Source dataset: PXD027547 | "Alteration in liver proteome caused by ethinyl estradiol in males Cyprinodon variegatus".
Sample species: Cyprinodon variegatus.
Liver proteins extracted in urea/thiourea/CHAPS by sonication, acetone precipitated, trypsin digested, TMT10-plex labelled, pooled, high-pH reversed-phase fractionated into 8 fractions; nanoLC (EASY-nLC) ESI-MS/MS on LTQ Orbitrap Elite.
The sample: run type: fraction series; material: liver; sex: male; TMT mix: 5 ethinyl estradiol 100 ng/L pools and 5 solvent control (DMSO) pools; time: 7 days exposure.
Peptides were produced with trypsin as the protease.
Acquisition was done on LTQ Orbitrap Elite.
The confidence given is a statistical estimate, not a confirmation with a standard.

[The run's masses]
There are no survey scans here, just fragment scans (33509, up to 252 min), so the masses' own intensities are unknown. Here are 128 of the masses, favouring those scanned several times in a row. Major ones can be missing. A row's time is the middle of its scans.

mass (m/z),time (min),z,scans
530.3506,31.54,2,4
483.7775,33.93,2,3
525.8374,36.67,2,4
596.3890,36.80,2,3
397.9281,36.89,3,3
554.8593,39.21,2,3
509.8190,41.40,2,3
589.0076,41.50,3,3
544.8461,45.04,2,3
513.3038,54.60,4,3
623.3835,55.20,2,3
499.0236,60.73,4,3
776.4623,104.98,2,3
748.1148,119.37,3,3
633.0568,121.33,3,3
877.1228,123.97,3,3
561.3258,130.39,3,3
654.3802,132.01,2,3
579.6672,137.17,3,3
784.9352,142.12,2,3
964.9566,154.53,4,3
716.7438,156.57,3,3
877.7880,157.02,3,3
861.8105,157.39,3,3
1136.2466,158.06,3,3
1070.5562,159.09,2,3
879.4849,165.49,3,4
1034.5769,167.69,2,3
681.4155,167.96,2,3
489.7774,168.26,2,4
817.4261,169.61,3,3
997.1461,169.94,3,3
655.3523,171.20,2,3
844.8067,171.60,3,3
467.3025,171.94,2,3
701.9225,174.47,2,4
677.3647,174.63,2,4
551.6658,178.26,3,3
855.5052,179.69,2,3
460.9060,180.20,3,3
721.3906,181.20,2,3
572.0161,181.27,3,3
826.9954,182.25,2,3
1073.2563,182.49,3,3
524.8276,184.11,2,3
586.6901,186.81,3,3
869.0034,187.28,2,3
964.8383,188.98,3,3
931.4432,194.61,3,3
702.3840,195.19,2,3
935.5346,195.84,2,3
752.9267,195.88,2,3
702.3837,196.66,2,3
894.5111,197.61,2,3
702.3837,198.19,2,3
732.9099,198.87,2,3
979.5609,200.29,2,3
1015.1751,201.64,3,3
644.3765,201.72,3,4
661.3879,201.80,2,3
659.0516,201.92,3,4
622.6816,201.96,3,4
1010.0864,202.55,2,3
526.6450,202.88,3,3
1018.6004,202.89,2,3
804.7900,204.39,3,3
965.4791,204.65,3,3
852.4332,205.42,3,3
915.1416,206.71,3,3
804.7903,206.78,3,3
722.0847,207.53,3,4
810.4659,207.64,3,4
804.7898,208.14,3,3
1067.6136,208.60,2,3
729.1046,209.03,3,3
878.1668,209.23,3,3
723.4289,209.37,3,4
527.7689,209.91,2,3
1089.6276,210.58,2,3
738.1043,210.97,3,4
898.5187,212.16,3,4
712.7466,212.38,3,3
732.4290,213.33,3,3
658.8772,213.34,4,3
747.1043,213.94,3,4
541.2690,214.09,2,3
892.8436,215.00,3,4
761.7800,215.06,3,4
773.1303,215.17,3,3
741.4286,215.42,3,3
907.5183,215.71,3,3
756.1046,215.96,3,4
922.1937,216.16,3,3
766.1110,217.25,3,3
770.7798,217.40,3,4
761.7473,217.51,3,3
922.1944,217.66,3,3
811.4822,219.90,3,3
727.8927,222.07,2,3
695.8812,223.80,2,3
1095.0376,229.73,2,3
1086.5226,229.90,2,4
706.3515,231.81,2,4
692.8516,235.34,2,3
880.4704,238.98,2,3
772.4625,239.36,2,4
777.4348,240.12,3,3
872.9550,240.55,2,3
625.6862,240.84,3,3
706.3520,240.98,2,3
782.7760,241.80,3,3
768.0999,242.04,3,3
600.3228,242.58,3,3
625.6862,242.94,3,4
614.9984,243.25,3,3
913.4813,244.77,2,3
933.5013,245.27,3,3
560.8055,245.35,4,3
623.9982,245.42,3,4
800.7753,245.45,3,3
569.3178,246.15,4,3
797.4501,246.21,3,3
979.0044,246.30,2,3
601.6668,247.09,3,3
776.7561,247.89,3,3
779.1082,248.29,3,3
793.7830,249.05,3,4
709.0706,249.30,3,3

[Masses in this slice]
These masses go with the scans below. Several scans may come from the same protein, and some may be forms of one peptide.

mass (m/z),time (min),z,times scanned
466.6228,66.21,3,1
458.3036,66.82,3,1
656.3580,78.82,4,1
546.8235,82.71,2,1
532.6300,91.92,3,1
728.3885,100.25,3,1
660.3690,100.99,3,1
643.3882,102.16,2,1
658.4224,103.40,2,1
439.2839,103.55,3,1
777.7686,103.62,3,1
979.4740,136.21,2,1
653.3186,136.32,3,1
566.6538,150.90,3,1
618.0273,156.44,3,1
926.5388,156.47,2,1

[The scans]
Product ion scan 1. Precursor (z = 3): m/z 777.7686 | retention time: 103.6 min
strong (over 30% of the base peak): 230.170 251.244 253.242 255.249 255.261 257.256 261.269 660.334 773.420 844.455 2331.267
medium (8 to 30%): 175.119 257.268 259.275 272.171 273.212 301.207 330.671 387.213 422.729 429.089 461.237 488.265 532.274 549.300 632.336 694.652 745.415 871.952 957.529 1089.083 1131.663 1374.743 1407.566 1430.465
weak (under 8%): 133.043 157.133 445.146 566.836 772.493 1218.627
Assignments: 175.12 [y1 +R] | 1131.66 [y8] | 1374.74 [y11 +GAD] | 301.21 [b1 +[TMT6plex]-A] | 461.24 [b2 +C[Carbamidomethyl]] | 532.27 [b3 +A] | 660.33 [b4 +Q] | 773.42 [b5 +L] | 844.46 [b6 +A] | 957.53 [b7 +L] | 772.49 [y5-NH3] | 273.21 [a1] | 632.34 [a4] | 2331.27 [p] | 133.04 [Imm-C(cam)] | 230.17 [cleaved tag]
Best candidate: [TMT6plex]-AC[Carbamidomethyl]AQLALGADNEVLK[TMT6plex]SGR, probability 0.99

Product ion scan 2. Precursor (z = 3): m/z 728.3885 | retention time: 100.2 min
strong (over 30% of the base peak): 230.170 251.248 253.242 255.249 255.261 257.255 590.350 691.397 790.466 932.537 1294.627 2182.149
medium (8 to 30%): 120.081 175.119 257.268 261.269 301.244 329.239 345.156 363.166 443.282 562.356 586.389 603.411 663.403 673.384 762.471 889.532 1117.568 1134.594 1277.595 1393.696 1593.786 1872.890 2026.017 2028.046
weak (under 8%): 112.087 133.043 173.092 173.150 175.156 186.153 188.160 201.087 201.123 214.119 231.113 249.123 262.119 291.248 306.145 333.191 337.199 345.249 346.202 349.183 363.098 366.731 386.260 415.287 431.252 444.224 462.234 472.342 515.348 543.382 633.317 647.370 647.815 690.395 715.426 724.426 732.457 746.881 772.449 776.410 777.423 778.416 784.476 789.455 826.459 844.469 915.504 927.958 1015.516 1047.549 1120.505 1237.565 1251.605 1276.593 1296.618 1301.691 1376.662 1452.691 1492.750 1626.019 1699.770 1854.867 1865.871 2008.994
Assignments: 175.12 [y1 +R] | 603.41 [y3 +AK[TMT6plex]] | 732.46 [y4 +E] | 366.73 [y4^2] | 431.25 [y5^2 +E] | 932.54 [y6 +A] | 1047.55 [y7 +D] | 1134.59 [y8 +S] | 1294.63 [y9 +C[Carbamidomethyl]] | 647.82 [y9^2] | 1393.70 [y10 +V] | 1492.75 [y11 +V] | 746.88 [y11^2] | 927.96 [y15^2] | 329.24 [b1 +[TMT6plex]-V] | 386.26 [b2 +G] | 443.28 [b3 +G] | 590.35 [b4 +F] | 691.40 [b5 +T] | 790.47 [b6 +V] | 889.53 [b7 +V] | 515.35 [y2-NH3] | 586.39 [y3-NH3] | 715.43 [y4-NH3] | 844.47 [y5-NH3] | 915.50 [y6-NH3] | 1117.57 [y8-NH3] | 1277.60 [y9-NH3] | 1376.66 [y10-NH3] | 673.38 [b5-H2O] | 772.45 [b6-H2O] | 301.24 [a1] | 415.29 [a3] | 562.36 [a4] | 663.40 [a5] | 762.47 [a6] | 262.12 [int GGF] | 306.15 [int GFT] | 363.10 [int C[Carbamidomethyl]SD] | 363.17 [int GGFT] | 112.09 [Imm-R-NH3] | 120.08 [Imm-F] | 133.04 [Imm-C(cam)] | 230.17 [cleaved tag]
Best candidate: [TMT6plex]-VGGFTVVC[Carbamidomethyl]SDAEEAK[TMT6plex]R, probability 0.99

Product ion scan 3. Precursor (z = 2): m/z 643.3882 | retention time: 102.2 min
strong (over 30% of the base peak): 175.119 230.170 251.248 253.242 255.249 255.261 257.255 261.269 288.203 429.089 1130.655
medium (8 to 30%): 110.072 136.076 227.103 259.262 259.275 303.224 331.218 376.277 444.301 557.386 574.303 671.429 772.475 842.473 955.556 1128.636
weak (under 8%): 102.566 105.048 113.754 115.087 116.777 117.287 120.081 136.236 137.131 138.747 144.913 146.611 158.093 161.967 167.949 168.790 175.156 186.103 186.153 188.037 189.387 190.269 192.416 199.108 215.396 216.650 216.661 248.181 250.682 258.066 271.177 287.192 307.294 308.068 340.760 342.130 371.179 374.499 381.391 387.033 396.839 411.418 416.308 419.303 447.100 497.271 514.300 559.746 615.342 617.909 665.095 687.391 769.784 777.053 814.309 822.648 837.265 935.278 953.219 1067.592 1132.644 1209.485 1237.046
Assignments: 175.12 [y1 +R] | 288.20 [y2 +L] | 514.30 [y4 +PE] | 615.34 [y5 +T] | 842.47 [y7 +LN] | 955.56 [y8 +I] | 331.22 [b1 +[TMT6plex]-T] | 444.30 [b2 +I] | 557.39 [b3 +L] | 671.43 [b4 +N] | 772.48 [b5 +T] | 158.09 [y1-NH3] | 271.18 [y2-NH3] | 497.27 [y4-NH3] | 303.22 [a1] | 416.31 [a2] | 230.17 [cleaved tag]
Best candidate: [TMT6plex]-TILNTPELR, probability 0.99

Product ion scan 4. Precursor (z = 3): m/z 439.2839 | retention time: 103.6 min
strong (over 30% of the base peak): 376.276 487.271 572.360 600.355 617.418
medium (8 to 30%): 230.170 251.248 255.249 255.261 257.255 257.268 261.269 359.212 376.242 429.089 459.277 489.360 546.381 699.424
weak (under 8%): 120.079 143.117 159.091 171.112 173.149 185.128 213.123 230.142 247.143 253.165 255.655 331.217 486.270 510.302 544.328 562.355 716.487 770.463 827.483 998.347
Assignments: 376.28 [y1 +K[TMT6plex]] | 489.36 [y2 +L] | 546.38 [y3 +G] | 617.42 [y4 +A] | 716.49 [y5 +V] | 359.21 [b1 +[TMT6plex]-E] | 487.27 [b2 +Q] | 600.36 [b3 +L] | 699.42 [b4 +V] | 770.46 [b5 +A] | 827.48 [b6 +G] | 331.22 [a1] | 459.28 [a2] | 572.36 [a3] | 143.12 [int VA-CO] | 171.11 [int VA] | 230.17 [cleaved tag]
Best candidate: [TMT6plex]-EQLVAGLK[TMT6plex], probability 0.99

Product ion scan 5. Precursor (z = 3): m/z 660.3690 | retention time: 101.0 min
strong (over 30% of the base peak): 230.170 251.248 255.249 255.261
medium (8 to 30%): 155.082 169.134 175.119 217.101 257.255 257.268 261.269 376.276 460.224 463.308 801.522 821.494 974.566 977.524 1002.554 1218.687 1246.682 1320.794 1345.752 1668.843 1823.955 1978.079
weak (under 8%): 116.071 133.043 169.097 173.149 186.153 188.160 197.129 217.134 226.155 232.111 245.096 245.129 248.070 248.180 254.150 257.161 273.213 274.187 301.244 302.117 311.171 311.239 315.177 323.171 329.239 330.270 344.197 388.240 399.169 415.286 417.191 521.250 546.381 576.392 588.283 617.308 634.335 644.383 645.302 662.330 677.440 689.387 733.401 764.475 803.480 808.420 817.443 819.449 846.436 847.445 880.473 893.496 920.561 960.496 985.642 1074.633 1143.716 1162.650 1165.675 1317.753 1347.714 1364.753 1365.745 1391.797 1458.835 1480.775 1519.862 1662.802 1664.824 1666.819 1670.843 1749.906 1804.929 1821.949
Assignments: 175.12 [y1 +R] | 274.19 [y2 +V] | 521.25 [y4 +SC[Carbamidomethyl]] | 634.34 [y5 +L] | 733.40 [y6 +V] | 880.47 [y7 +F] | 977.52 [y8 +P] | 1391.80 [y10 +GK[TMT6plex]] | 1519.86 [y11 +Q] | 460.22 [b2 +[TMT6plex]-DD] | 588.28 [b3 +Q] | 645.30 [b4 +G] | 1002.55 [b5 +K[TMT6plex]] | 1246.68 [b7 +PF] | 1345.75 [b8 +V] | 1458.84 [b9 +L] | 257.16 [y2-NH3] | 417.19 [y3-NH3] | 617.31 [y5-NH3] | 960.50 [y8-NH3] | 1317.75 [y9-NH3] | 974.57 [a5] | 1218.69 [a7] | 133.04 [Imm-C(cam)] | 230.17 [cleaved tag]
Best candidate: [TMT6plex]-DDQGK[TMT6plex]PFVLSC[Carbamidomethyl]VR, probability 0.90

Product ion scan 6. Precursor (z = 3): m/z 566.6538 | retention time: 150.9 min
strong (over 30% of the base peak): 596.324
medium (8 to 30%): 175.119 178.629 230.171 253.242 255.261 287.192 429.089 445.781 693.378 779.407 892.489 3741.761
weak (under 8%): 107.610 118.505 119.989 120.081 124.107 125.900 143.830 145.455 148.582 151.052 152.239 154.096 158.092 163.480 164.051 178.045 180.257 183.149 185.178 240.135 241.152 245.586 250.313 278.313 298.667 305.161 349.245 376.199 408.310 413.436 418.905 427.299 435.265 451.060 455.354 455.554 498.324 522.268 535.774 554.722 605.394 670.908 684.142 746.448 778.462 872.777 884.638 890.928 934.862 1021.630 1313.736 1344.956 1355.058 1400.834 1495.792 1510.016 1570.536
Assignments: 175.12 [y1 +R] | 522.27 [y4 +EAF] | 779.41 [y7 +GVT] | 892.49 [y8 +L] | 287.19 [b1 +[TMT6plex]-G] | 596.32 [b4 +PPD] | 693.38 [b5 +P] | 158.09 [y1-NH3] | 305.16 [y2-NH3] | 376.20 [y3-NH3] | 120.08 [Imm-F] | 230.17 [cleaved tag]
Best candidate: [TMT6plex]-GPPDPILGVTEAFR, probability 0.99

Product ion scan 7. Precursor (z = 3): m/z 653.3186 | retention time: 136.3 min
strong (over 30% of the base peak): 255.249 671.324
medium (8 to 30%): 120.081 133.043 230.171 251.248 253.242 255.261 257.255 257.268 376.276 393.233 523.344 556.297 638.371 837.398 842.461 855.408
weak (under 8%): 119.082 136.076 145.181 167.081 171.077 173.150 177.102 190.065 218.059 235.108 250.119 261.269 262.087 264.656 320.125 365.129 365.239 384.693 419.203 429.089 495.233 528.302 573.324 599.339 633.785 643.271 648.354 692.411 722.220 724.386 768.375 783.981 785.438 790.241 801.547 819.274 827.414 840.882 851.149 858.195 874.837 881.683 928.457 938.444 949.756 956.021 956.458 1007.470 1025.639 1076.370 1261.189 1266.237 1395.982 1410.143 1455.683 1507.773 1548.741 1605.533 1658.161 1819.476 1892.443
Assignments: 376.28 [y1 +K[TMT6plex]] | 523.34 [y2 +F] | 638.37 [y3 +D] | 785.44 [y4 +F] | 842.46 [y5 +G] | 393.23 [b1 +[TMT6plex]-Y] | 556.30 [b2 +Y] | 671.32 [b3 +D] | 768.38 [b4 +P] | 855.41 [b5 +S] | 956.46 [b6 +T] | 837.40 [b5-H2O] | 938.44 [b6-H2O] | 365.24 [a1] | 528.30 [a2] | 827.41 [a5] | 928.46 [a6] | 190.07 [int C[Carbamidomethyl]G-CO] | 218.06 [int C[Carbamidomethyl]G] | 262.09 [int TC[Carbamidomethyl]] | 320.13 [int GFD] | 365.13 [int C[Carbamidomethyl]GF] | 120.08 [Imm-F] | 133.04 [Imm-C(cam)] | 136.08 [Imm-Y] | 230.17 [cleaved tag]
Best candidate: [TMT6plex]-YYDPSTC[Carbamidomethyl]GFDFK[TMT6plex], probability 0.99

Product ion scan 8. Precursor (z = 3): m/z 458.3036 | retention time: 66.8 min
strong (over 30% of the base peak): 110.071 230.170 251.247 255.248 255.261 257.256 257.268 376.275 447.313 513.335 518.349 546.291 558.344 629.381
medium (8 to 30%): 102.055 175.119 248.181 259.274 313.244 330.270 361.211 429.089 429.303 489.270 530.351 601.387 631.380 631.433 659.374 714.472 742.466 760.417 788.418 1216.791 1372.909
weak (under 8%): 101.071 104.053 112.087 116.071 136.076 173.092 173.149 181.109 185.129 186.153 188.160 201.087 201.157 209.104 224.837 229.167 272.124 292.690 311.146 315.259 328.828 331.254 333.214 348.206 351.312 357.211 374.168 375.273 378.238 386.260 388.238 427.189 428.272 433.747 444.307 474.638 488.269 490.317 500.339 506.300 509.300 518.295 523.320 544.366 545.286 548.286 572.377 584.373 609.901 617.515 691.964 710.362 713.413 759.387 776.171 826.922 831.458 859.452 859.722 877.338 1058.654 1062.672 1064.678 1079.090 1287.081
Assignments: 376.28 [y1 +K[TMT6plex]] | 447.31 [y2 +A] | 518.35 [y3 +A] | 631.43 [y4 +I] | 429.30 [b2 +K[TMT6plex]A] | 558.34 [b3 +E] | 629.38 [b4 +A] | 742.47 [b5 +L] | 500.34 [y3-H2O] | 330.27 [a1] | 530.35 [a3] | 601.39 [a4] | 714.47 [a5] | 272.12 [int AEA] | 102.06 [Imm-E] | 230.17 [cleaved tag]
Best candidate: K[TMT6plex]AEALIAAK[TMT6plex], probability 0.98

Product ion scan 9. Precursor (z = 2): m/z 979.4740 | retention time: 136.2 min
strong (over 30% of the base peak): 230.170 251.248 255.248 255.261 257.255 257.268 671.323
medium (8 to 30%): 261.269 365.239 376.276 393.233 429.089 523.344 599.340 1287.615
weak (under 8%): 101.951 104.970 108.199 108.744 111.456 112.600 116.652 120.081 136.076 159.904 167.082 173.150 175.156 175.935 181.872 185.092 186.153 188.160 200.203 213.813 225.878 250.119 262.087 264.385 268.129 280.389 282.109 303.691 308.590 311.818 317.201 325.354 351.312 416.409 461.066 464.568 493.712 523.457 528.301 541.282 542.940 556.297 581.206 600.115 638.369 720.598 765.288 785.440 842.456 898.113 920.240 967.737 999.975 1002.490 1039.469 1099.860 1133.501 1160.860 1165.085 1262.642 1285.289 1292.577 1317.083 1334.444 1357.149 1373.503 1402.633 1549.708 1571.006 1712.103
Same neutral mass as scan 7, in a different charge state and at about the same time. Recurring here: that scan's b1, b2, b3, y1, y2, y3, y4 and y5.
Assignments: 376.28 [y1 +K[TMT6plex]] | 523.34 [y2 +F] | 638.37 [y3 +D] | 785.44 [y4 +F] | 842.46 [y5 +G] | 1002.49 [y6 +C[Carbamidomethyl]] | 1287.62 [y9 +PST] | 393.23 [b1 +[TMT6plex]-Y] | 556.30 [b2 +Y] | 671.32 [b3 +D] | 365.24 [a1] | 528.30 [a2] | 120.08 [Imm-F] | 136.08 [Imm-Y] | 230.17 [cleaved tag]
Best candidate: [TMT6plex]-YYDPSTC[Carbamidomethyl]GFDFK[TMT6plex], probability 0.99

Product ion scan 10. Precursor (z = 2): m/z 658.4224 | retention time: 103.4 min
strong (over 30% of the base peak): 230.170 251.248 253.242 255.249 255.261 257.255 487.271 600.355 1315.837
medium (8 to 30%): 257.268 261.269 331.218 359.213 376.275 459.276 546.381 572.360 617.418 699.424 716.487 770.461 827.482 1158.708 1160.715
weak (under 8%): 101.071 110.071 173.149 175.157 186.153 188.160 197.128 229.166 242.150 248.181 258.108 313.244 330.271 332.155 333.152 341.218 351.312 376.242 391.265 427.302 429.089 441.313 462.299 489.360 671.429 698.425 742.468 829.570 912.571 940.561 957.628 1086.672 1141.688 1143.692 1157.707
The same neutral mass as scan 4, at another charge and at about the same time. Recurring here: scan 4's b4, b5, b6, y1, y2, y3, y4 and y5.
Assignments: 376.28 [y1 +K[TMT6plex]] | 489.36 [y2 +L] | 546.38 [y3 +G] | 617.42 [y4 +A] | 716.49 [y5 +V] | 829.57 [y6 +L] | 957.63 [y7 +Q] | 359.21 [b1 +[TMT6plex]-E] | 487.27 [b2 +Q] | 600.36 [b3 +L] | 699.42 [b4 +V] | 770.46 [b5 +A] | 827.48 [b6 +G] | 940.56 [b7 +L] | 331.22 [a1] | 459.28 [a2] | 572.36 [a3] | 671.43 [a4] | 742.47 [a5] | 912.57 [a7] | 1315.84 [p] | 242.15 [int AGL] | 341.22 [int QLV] | 101.07 [Imm-Q] | 230.17 [cleaved tag]
Best candidate: [TMT6plex]-EQLVAGLK[TMT6plex], probability 0.99

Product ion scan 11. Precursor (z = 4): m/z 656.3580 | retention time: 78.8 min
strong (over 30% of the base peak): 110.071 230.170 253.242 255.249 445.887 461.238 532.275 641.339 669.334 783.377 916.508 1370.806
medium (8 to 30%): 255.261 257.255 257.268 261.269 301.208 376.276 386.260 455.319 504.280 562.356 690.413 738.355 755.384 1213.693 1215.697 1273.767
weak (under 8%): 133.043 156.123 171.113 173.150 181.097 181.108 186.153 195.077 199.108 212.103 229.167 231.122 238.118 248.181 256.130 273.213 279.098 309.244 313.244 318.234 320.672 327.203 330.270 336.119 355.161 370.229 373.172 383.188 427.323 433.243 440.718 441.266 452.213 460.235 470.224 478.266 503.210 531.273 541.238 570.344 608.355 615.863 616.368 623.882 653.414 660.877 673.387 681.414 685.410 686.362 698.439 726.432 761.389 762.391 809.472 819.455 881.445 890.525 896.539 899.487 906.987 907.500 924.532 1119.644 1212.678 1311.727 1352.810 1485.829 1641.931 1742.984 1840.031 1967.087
Assignments: 376.28 [y1 +K[TMT6plex]] | 562.36 [y2 +W] | 690.41 [y3 +Q] | 819.46 [y4 +E] | 916.51 [y5 +P] | 1273.77 [y6 +K[TMT6plex]] | 1641.93 [y10] | 1742.98 [y11 +T] | 1840.03 [y12 +P] | 301.21 [b1 +[TMT6plex]-A] | 461.24 [b2 +C[Carbamidomethyl]] | 532.28 [b3 +A] | 669.33 [b4 +H] | 783.38 [b5 +N] | 440.72 [b6^2 +P] | 673.39 [y3-NH3] | 899.49 [y5-NH3] | 1352.81 [y7-H2O] | 383.19 [b5-H2O^2] | 273.21 [a1] | 433.24 [a2] | 504.28 [a3] | 641.34 [a4] | 755.38 [a5] | 171.11 [int PT-CO] | 181.10 [int PT-H2O] | 199.11 [int PT] | 212.10 [int NP] | 238.12 [int PTG-H2O] | 256.13 [int PTG] | 355.16 [int PEQ] | 373.17 [int TGVD] | 427.32 [int PK[TMT6plex]-CO] | 455.32 [int PK[TMT6plex]] | 470.22 [int PTGVD] | 541.24 [int PEQW] | 570.34 [int DPK[TMT6plex]] | 681.41 [int PK[TMT6plex]PE] | 809.47 [int PK[TMT6plex]PEQ] | 110.07 [Imm-H] | 133.04 [Imm-C(cam)] | 230.17 [cleaved tag]
Best candidate: [TMT6plex]-AC[Carbamidomethyl]AHNPTGVDPK[TMT6plex]PEQWK[TMT6plex], probability 0.99

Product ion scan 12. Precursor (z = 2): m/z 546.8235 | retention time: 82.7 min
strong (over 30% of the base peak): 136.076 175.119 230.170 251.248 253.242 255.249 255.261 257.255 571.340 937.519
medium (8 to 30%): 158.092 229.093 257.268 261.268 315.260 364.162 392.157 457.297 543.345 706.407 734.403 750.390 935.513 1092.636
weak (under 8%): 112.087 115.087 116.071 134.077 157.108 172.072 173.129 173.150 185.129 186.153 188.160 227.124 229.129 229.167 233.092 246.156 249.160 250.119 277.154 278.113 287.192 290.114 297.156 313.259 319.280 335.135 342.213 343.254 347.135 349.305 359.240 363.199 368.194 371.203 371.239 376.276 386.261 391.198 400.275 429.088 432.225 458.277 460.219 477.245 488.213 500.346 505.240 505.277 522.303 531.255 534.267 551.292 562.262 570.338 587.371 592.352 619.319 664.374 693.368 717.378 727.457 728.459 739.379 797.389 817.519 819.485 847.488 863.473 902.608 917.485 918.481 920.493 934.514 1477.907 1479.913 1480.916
Assignments: 175.12 [y1 +R] | 246.16 [y2 +A] | 359.24 [y3 +L] | 522.30 [y4 +Y] | 693.37 [y6 +GN] | 750.39 [y7 +G] | 343.25 [b1 +[TMT6plex]-I] | 400.28 [b2 +G] | 457.30 [b3 +G] | 571.34 [b4 +N] | 734.40 [b5 +Y] | 847.49 [b6 +L] | 157.11 [y1-H2O] | 158.09 [y1-NH3] | 229.13 [y2-NH3] | 342.21 [y3-NH3] | 505.28 [y4-NH3] | 619.32 [y5-NH3] | 717.38 [b5-NH3] | 315.26 [a1] | 543.35 [a4] | 706.41 [a5] | 1092.64 [p] | 229.09 [int GGN] | 335.14 [int GNY] | 391.20 [int NYL] | 392.16 [int GGNY] | 112.09 [Imm-R-NH3] | 136.08 [Imm-Y] | 230.17 [cleaved tag]
Best candidate: [TMT6plex]-IGGNYLAR, probability 0.99

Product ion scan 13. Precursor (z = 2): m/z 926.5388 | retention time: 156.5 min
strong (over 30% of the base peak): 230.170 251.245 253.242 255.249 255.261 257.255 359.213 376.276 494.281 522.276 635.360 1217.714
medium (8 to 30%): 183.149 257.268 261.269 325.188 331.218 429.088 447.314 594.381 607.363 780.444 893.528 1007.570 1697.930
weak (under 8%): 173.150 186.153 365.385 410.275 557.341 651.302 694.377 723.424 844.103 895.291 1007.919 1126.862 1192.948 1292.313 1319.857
Assignments: 376.28 [y1 +K[TMT6plex]] | 447.31 [y2 +A] | 594.38 [y3 +F] | 723.42 [y4 +E] | 780.44 [y5 +G] | 893.53 [y6 +L] | 1007.57 [y8 +GG] | 1217.71 [y10 +PI] | 359.21 [b1 +[TMT6plex]-E] | 522.28 [b2 +Y] | 635.36 [b3 +L] | 331.22 [a1] | 494.28 [a2] | 607.36 [a3] | 325.19 [int PIGG] | 230.17 [cleaved tag]
Best candidate: [TMT6plex]-EYLPIGGLGEFAK[TMT6plex], probability 0.99

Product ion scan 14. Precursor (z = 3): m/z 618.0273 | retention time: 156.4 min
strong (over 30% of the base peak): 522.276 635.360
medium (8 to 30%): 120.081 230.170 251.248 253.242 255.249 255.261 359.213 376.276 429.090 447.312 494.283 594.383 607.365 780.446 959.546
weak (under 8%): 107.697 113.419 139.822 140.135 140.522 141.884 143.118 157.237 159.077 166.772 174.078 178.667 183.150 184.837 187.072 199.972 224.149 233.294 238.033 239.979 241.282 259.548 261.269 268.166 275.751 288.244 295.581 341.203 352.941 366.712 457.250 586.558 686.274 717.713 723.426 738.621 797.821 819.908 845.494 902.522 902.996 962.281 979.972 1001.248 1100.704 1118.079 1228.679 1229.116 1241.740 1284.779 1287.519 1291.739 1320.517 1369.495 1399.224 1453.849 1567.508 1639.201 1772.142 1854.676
The same neutral mass as scan 13, at another charge and at about the same time. The peaks in common include that scan's b1, b2, b3, y1, y2, y3, y4 and y5.
Assignments: 376.28 [y1 +K[TMT6plex]] | 447.31 [y2 +A] | 594.38 [y3 +F] | 723.43 [y4 +E] | 780.45 [y5 +G] | 359.21 [b1 +[TMT6plex]-E] | 522.28 [b2 +Y] | 635.36 [b3 +L] | 845.49 [b5 +PI] | 902.52 [b6 +G] | 959.55 [b7 +G] | 494.28 [a2] | 607.37 [a3] | 159.08 [int GE-CO] | 187.07 [int GE] | 268.17 [int PIG] | 120.08 [Imm-F] | 230.17 [cleaved tag]
Best candidate: [TMT6plex]-EYLPIGGLGEFAK[TMT6plex], probability 0.99

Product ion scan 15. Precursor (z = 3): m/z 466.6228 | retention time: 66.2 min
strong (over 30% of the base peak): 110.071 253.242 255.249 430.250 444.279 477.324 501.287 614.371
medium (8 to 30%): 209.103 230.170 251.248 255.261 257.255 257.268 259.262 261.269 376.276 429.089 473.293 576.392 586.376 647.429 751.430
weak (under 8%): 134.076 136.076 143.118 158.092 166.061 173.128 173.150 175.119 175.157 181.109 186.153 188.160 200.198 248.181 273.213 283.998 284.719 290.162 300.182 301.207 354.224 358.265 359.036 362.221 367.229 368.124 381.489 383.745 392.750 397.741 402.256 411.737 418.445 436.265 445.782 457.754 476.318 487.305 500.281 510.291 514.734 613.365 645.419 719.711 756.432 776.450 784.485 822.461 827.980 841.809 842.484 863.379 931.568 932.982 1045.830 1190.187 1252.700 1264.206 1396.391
Assignments: 376.28 [y1 +K[TMT6plex]] | 477.32 [y2 +T] | 576.39 [y3 +V] | 647.43 [y4 +A] | 784.49 [y5 +H] | 392.75 [y5^2] | 301.21 [b1 +[TMT6plex]-A] | 430.25 [b2 +E] | 501.29 [b3 +A] | 614.37 [b4 +I] | 751.43 [b5 +H] | 822.46 [b6 +A] | 411.74 [b6^2] | 358.27 [y1-H2O] | 383.75 [y5-H2O^2] | 273.21 [a1] | 402.26 [a2] | 473.29 [a3] | 586.38 [a4] | 181.11 [int HA-CO] | 209.10 [int HA] | 110.07 [Imm-H] | 230.17 [cleaved tag]
Best candidate: [TMT6plex]-AEAIHAVTK[TMT6plex], probability 0.99

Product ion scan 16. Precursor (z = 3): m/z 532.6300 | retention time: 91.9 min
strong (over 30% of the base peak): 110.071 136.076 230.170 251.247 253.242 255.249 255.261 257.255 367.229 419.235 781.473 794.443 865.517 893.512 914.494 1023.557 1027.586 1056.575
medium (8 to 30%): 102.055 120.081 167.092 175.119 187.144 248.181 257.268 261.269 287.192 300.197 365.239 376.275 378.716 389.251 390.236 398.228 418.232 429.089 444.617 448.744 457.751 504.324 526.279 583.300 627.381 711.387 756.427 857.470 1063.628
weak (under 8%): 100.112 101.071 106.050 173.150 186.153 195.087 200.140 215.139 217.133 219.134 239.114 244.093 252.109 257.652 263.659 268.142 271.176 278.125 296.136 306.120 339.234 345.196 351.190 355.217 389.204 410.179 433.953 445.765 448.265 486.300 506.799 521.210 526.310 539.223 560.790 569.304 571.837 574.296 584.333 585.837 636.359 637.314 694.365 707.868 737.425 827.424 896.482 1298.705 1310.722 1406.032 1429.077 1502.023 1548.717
Assignments: 106.05 [y1 +S] | 219.13 [y2 +L] | 367.23 [b1 +[TMT6plex]-H] | 257.65 [b2^2 +F] | 627.38 [b3 +I] | 756.43 [b4 +E] | 378.72 [b4^2] | 857.47 [b5 +T] | 914.49 [b6 +G] | 457.75 [b6^2] | 526.28 [b7^2 +H] | 583.30 [b8^2 +N] | 896.48 [b6-H2O] | 448.74 [b6-H2O^2] | 574.30 [b8-H2O^2] | 339.23 [a1] | 486.30 [a2] | 278.13 [int TGH-H2O] | 296.14 [int TGH] | 410.18 [int TGHN] | 102.06 [Imm-E] | 110.07 [Imm-H] | 120.08 [Imm-F] | 230.17 [cleaved tag]
Best candidate: [TMT6plex]-HFIETGHNIVLS, probability 0.99

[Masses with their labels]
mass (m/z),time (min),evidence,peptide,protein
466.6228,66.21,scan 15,[TMT6plex]-AEAIHAVTK[TMT6plex],Aspartate aminotransferase (A0A3Q2FD41)
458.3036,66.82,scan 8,K[TMT6plex]AEALIAAK[TMT6plex],Aspartate aminotransferase (A0A3Q2FD41)
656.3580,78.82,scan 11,[TMT6plex]-AC[Carbamidomethyl]AHNPTGVDPK[TMT6plex]PEQWK[TMT6plex],Aspartate aminotransferase (A0A3Q2FD41)
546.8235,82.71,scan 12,[TMT6plex]-IGGNYLAR,Aspartate aminotransferase (A0A3Q2FD41)
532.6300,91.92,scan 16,[TMT6plex]-HFIETGHNIVLS,Aspartate aminotransferase (A0A3Q2FD41)
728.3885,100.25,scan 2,[TMT6plex]-VGGFTVVC[Carbamidomethyl]SDAEEAK[TMT6plex]R,Aspartate aminotransferase (A0A3Q2FD41)
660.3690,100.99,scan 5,[TMT6plex]-DDQGK[TMT6plex]PFVLSC[Carbamidomethyl]VR,Aspartate aminotransferase (A0A3Q2FD41)
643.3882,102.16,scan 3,[TMT6plex]-TILNTPELR,Aspartate aminotransferase (A0A3Q2FD41)
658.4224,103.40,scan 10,[TMT6plex]-EQLVAGLK[TMT6plex],Aspartate aminotransferase (A0A3Q2FD41)
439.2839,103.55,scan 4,[TMT6plex]-EQLVAGLK[TMT6plex],Aspartate aminotransferase (A0A3Q2FD41)
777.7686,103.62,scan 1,[TMT6plex]-AC[Carbamidomethyl]AQLALGADNEVLK[TMT6plex]SGR,Aspartate aminotransferase (A0A3Q2FD41)
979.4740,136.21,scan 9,[TMT6plex]-YYDPSTC[Carbamidomethyl]GFDFK[TMT6plex],Aspartate aminotransferase (A0A3Q2FD41)
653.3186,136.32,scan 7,[TMT6plex]-YYDPSTC[Carbamidomethyl]GFDFK[TMT6plex],Aspartate aminotransferase (A0A3Q2FD41)
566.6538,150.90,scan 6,[TMT6plex]-GPPDPILGVTEAFR,Aspartate aminotransferase (A0A3Q2FD41)
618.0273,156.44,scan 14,[TMT6plex]-EYLPIGGLGEFAK[TMT6plex],Aspartate aminotransferase (A0A3Q2FD41)
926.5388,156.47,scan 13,[TMT6plex]-EYLPIGGLGEFAK[TMT6plex],Aspartate aminotransferase (A0A3Q2FD41)

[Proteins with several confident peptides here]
- Scans 1, 2, 3, 4, 5, 6, 7, 8, 9, 10, 11, 12, 13, 14, 15 and 16: 13 peptides of Aspartate aminotransferase (A0A3Q2FD41). These scans cover residues 37-50, 67-88, 93-123, 138-145, 179-190, 209-225, 261-272, 286-301, 327-335, 354-361 and 420-428 of its 428 residues.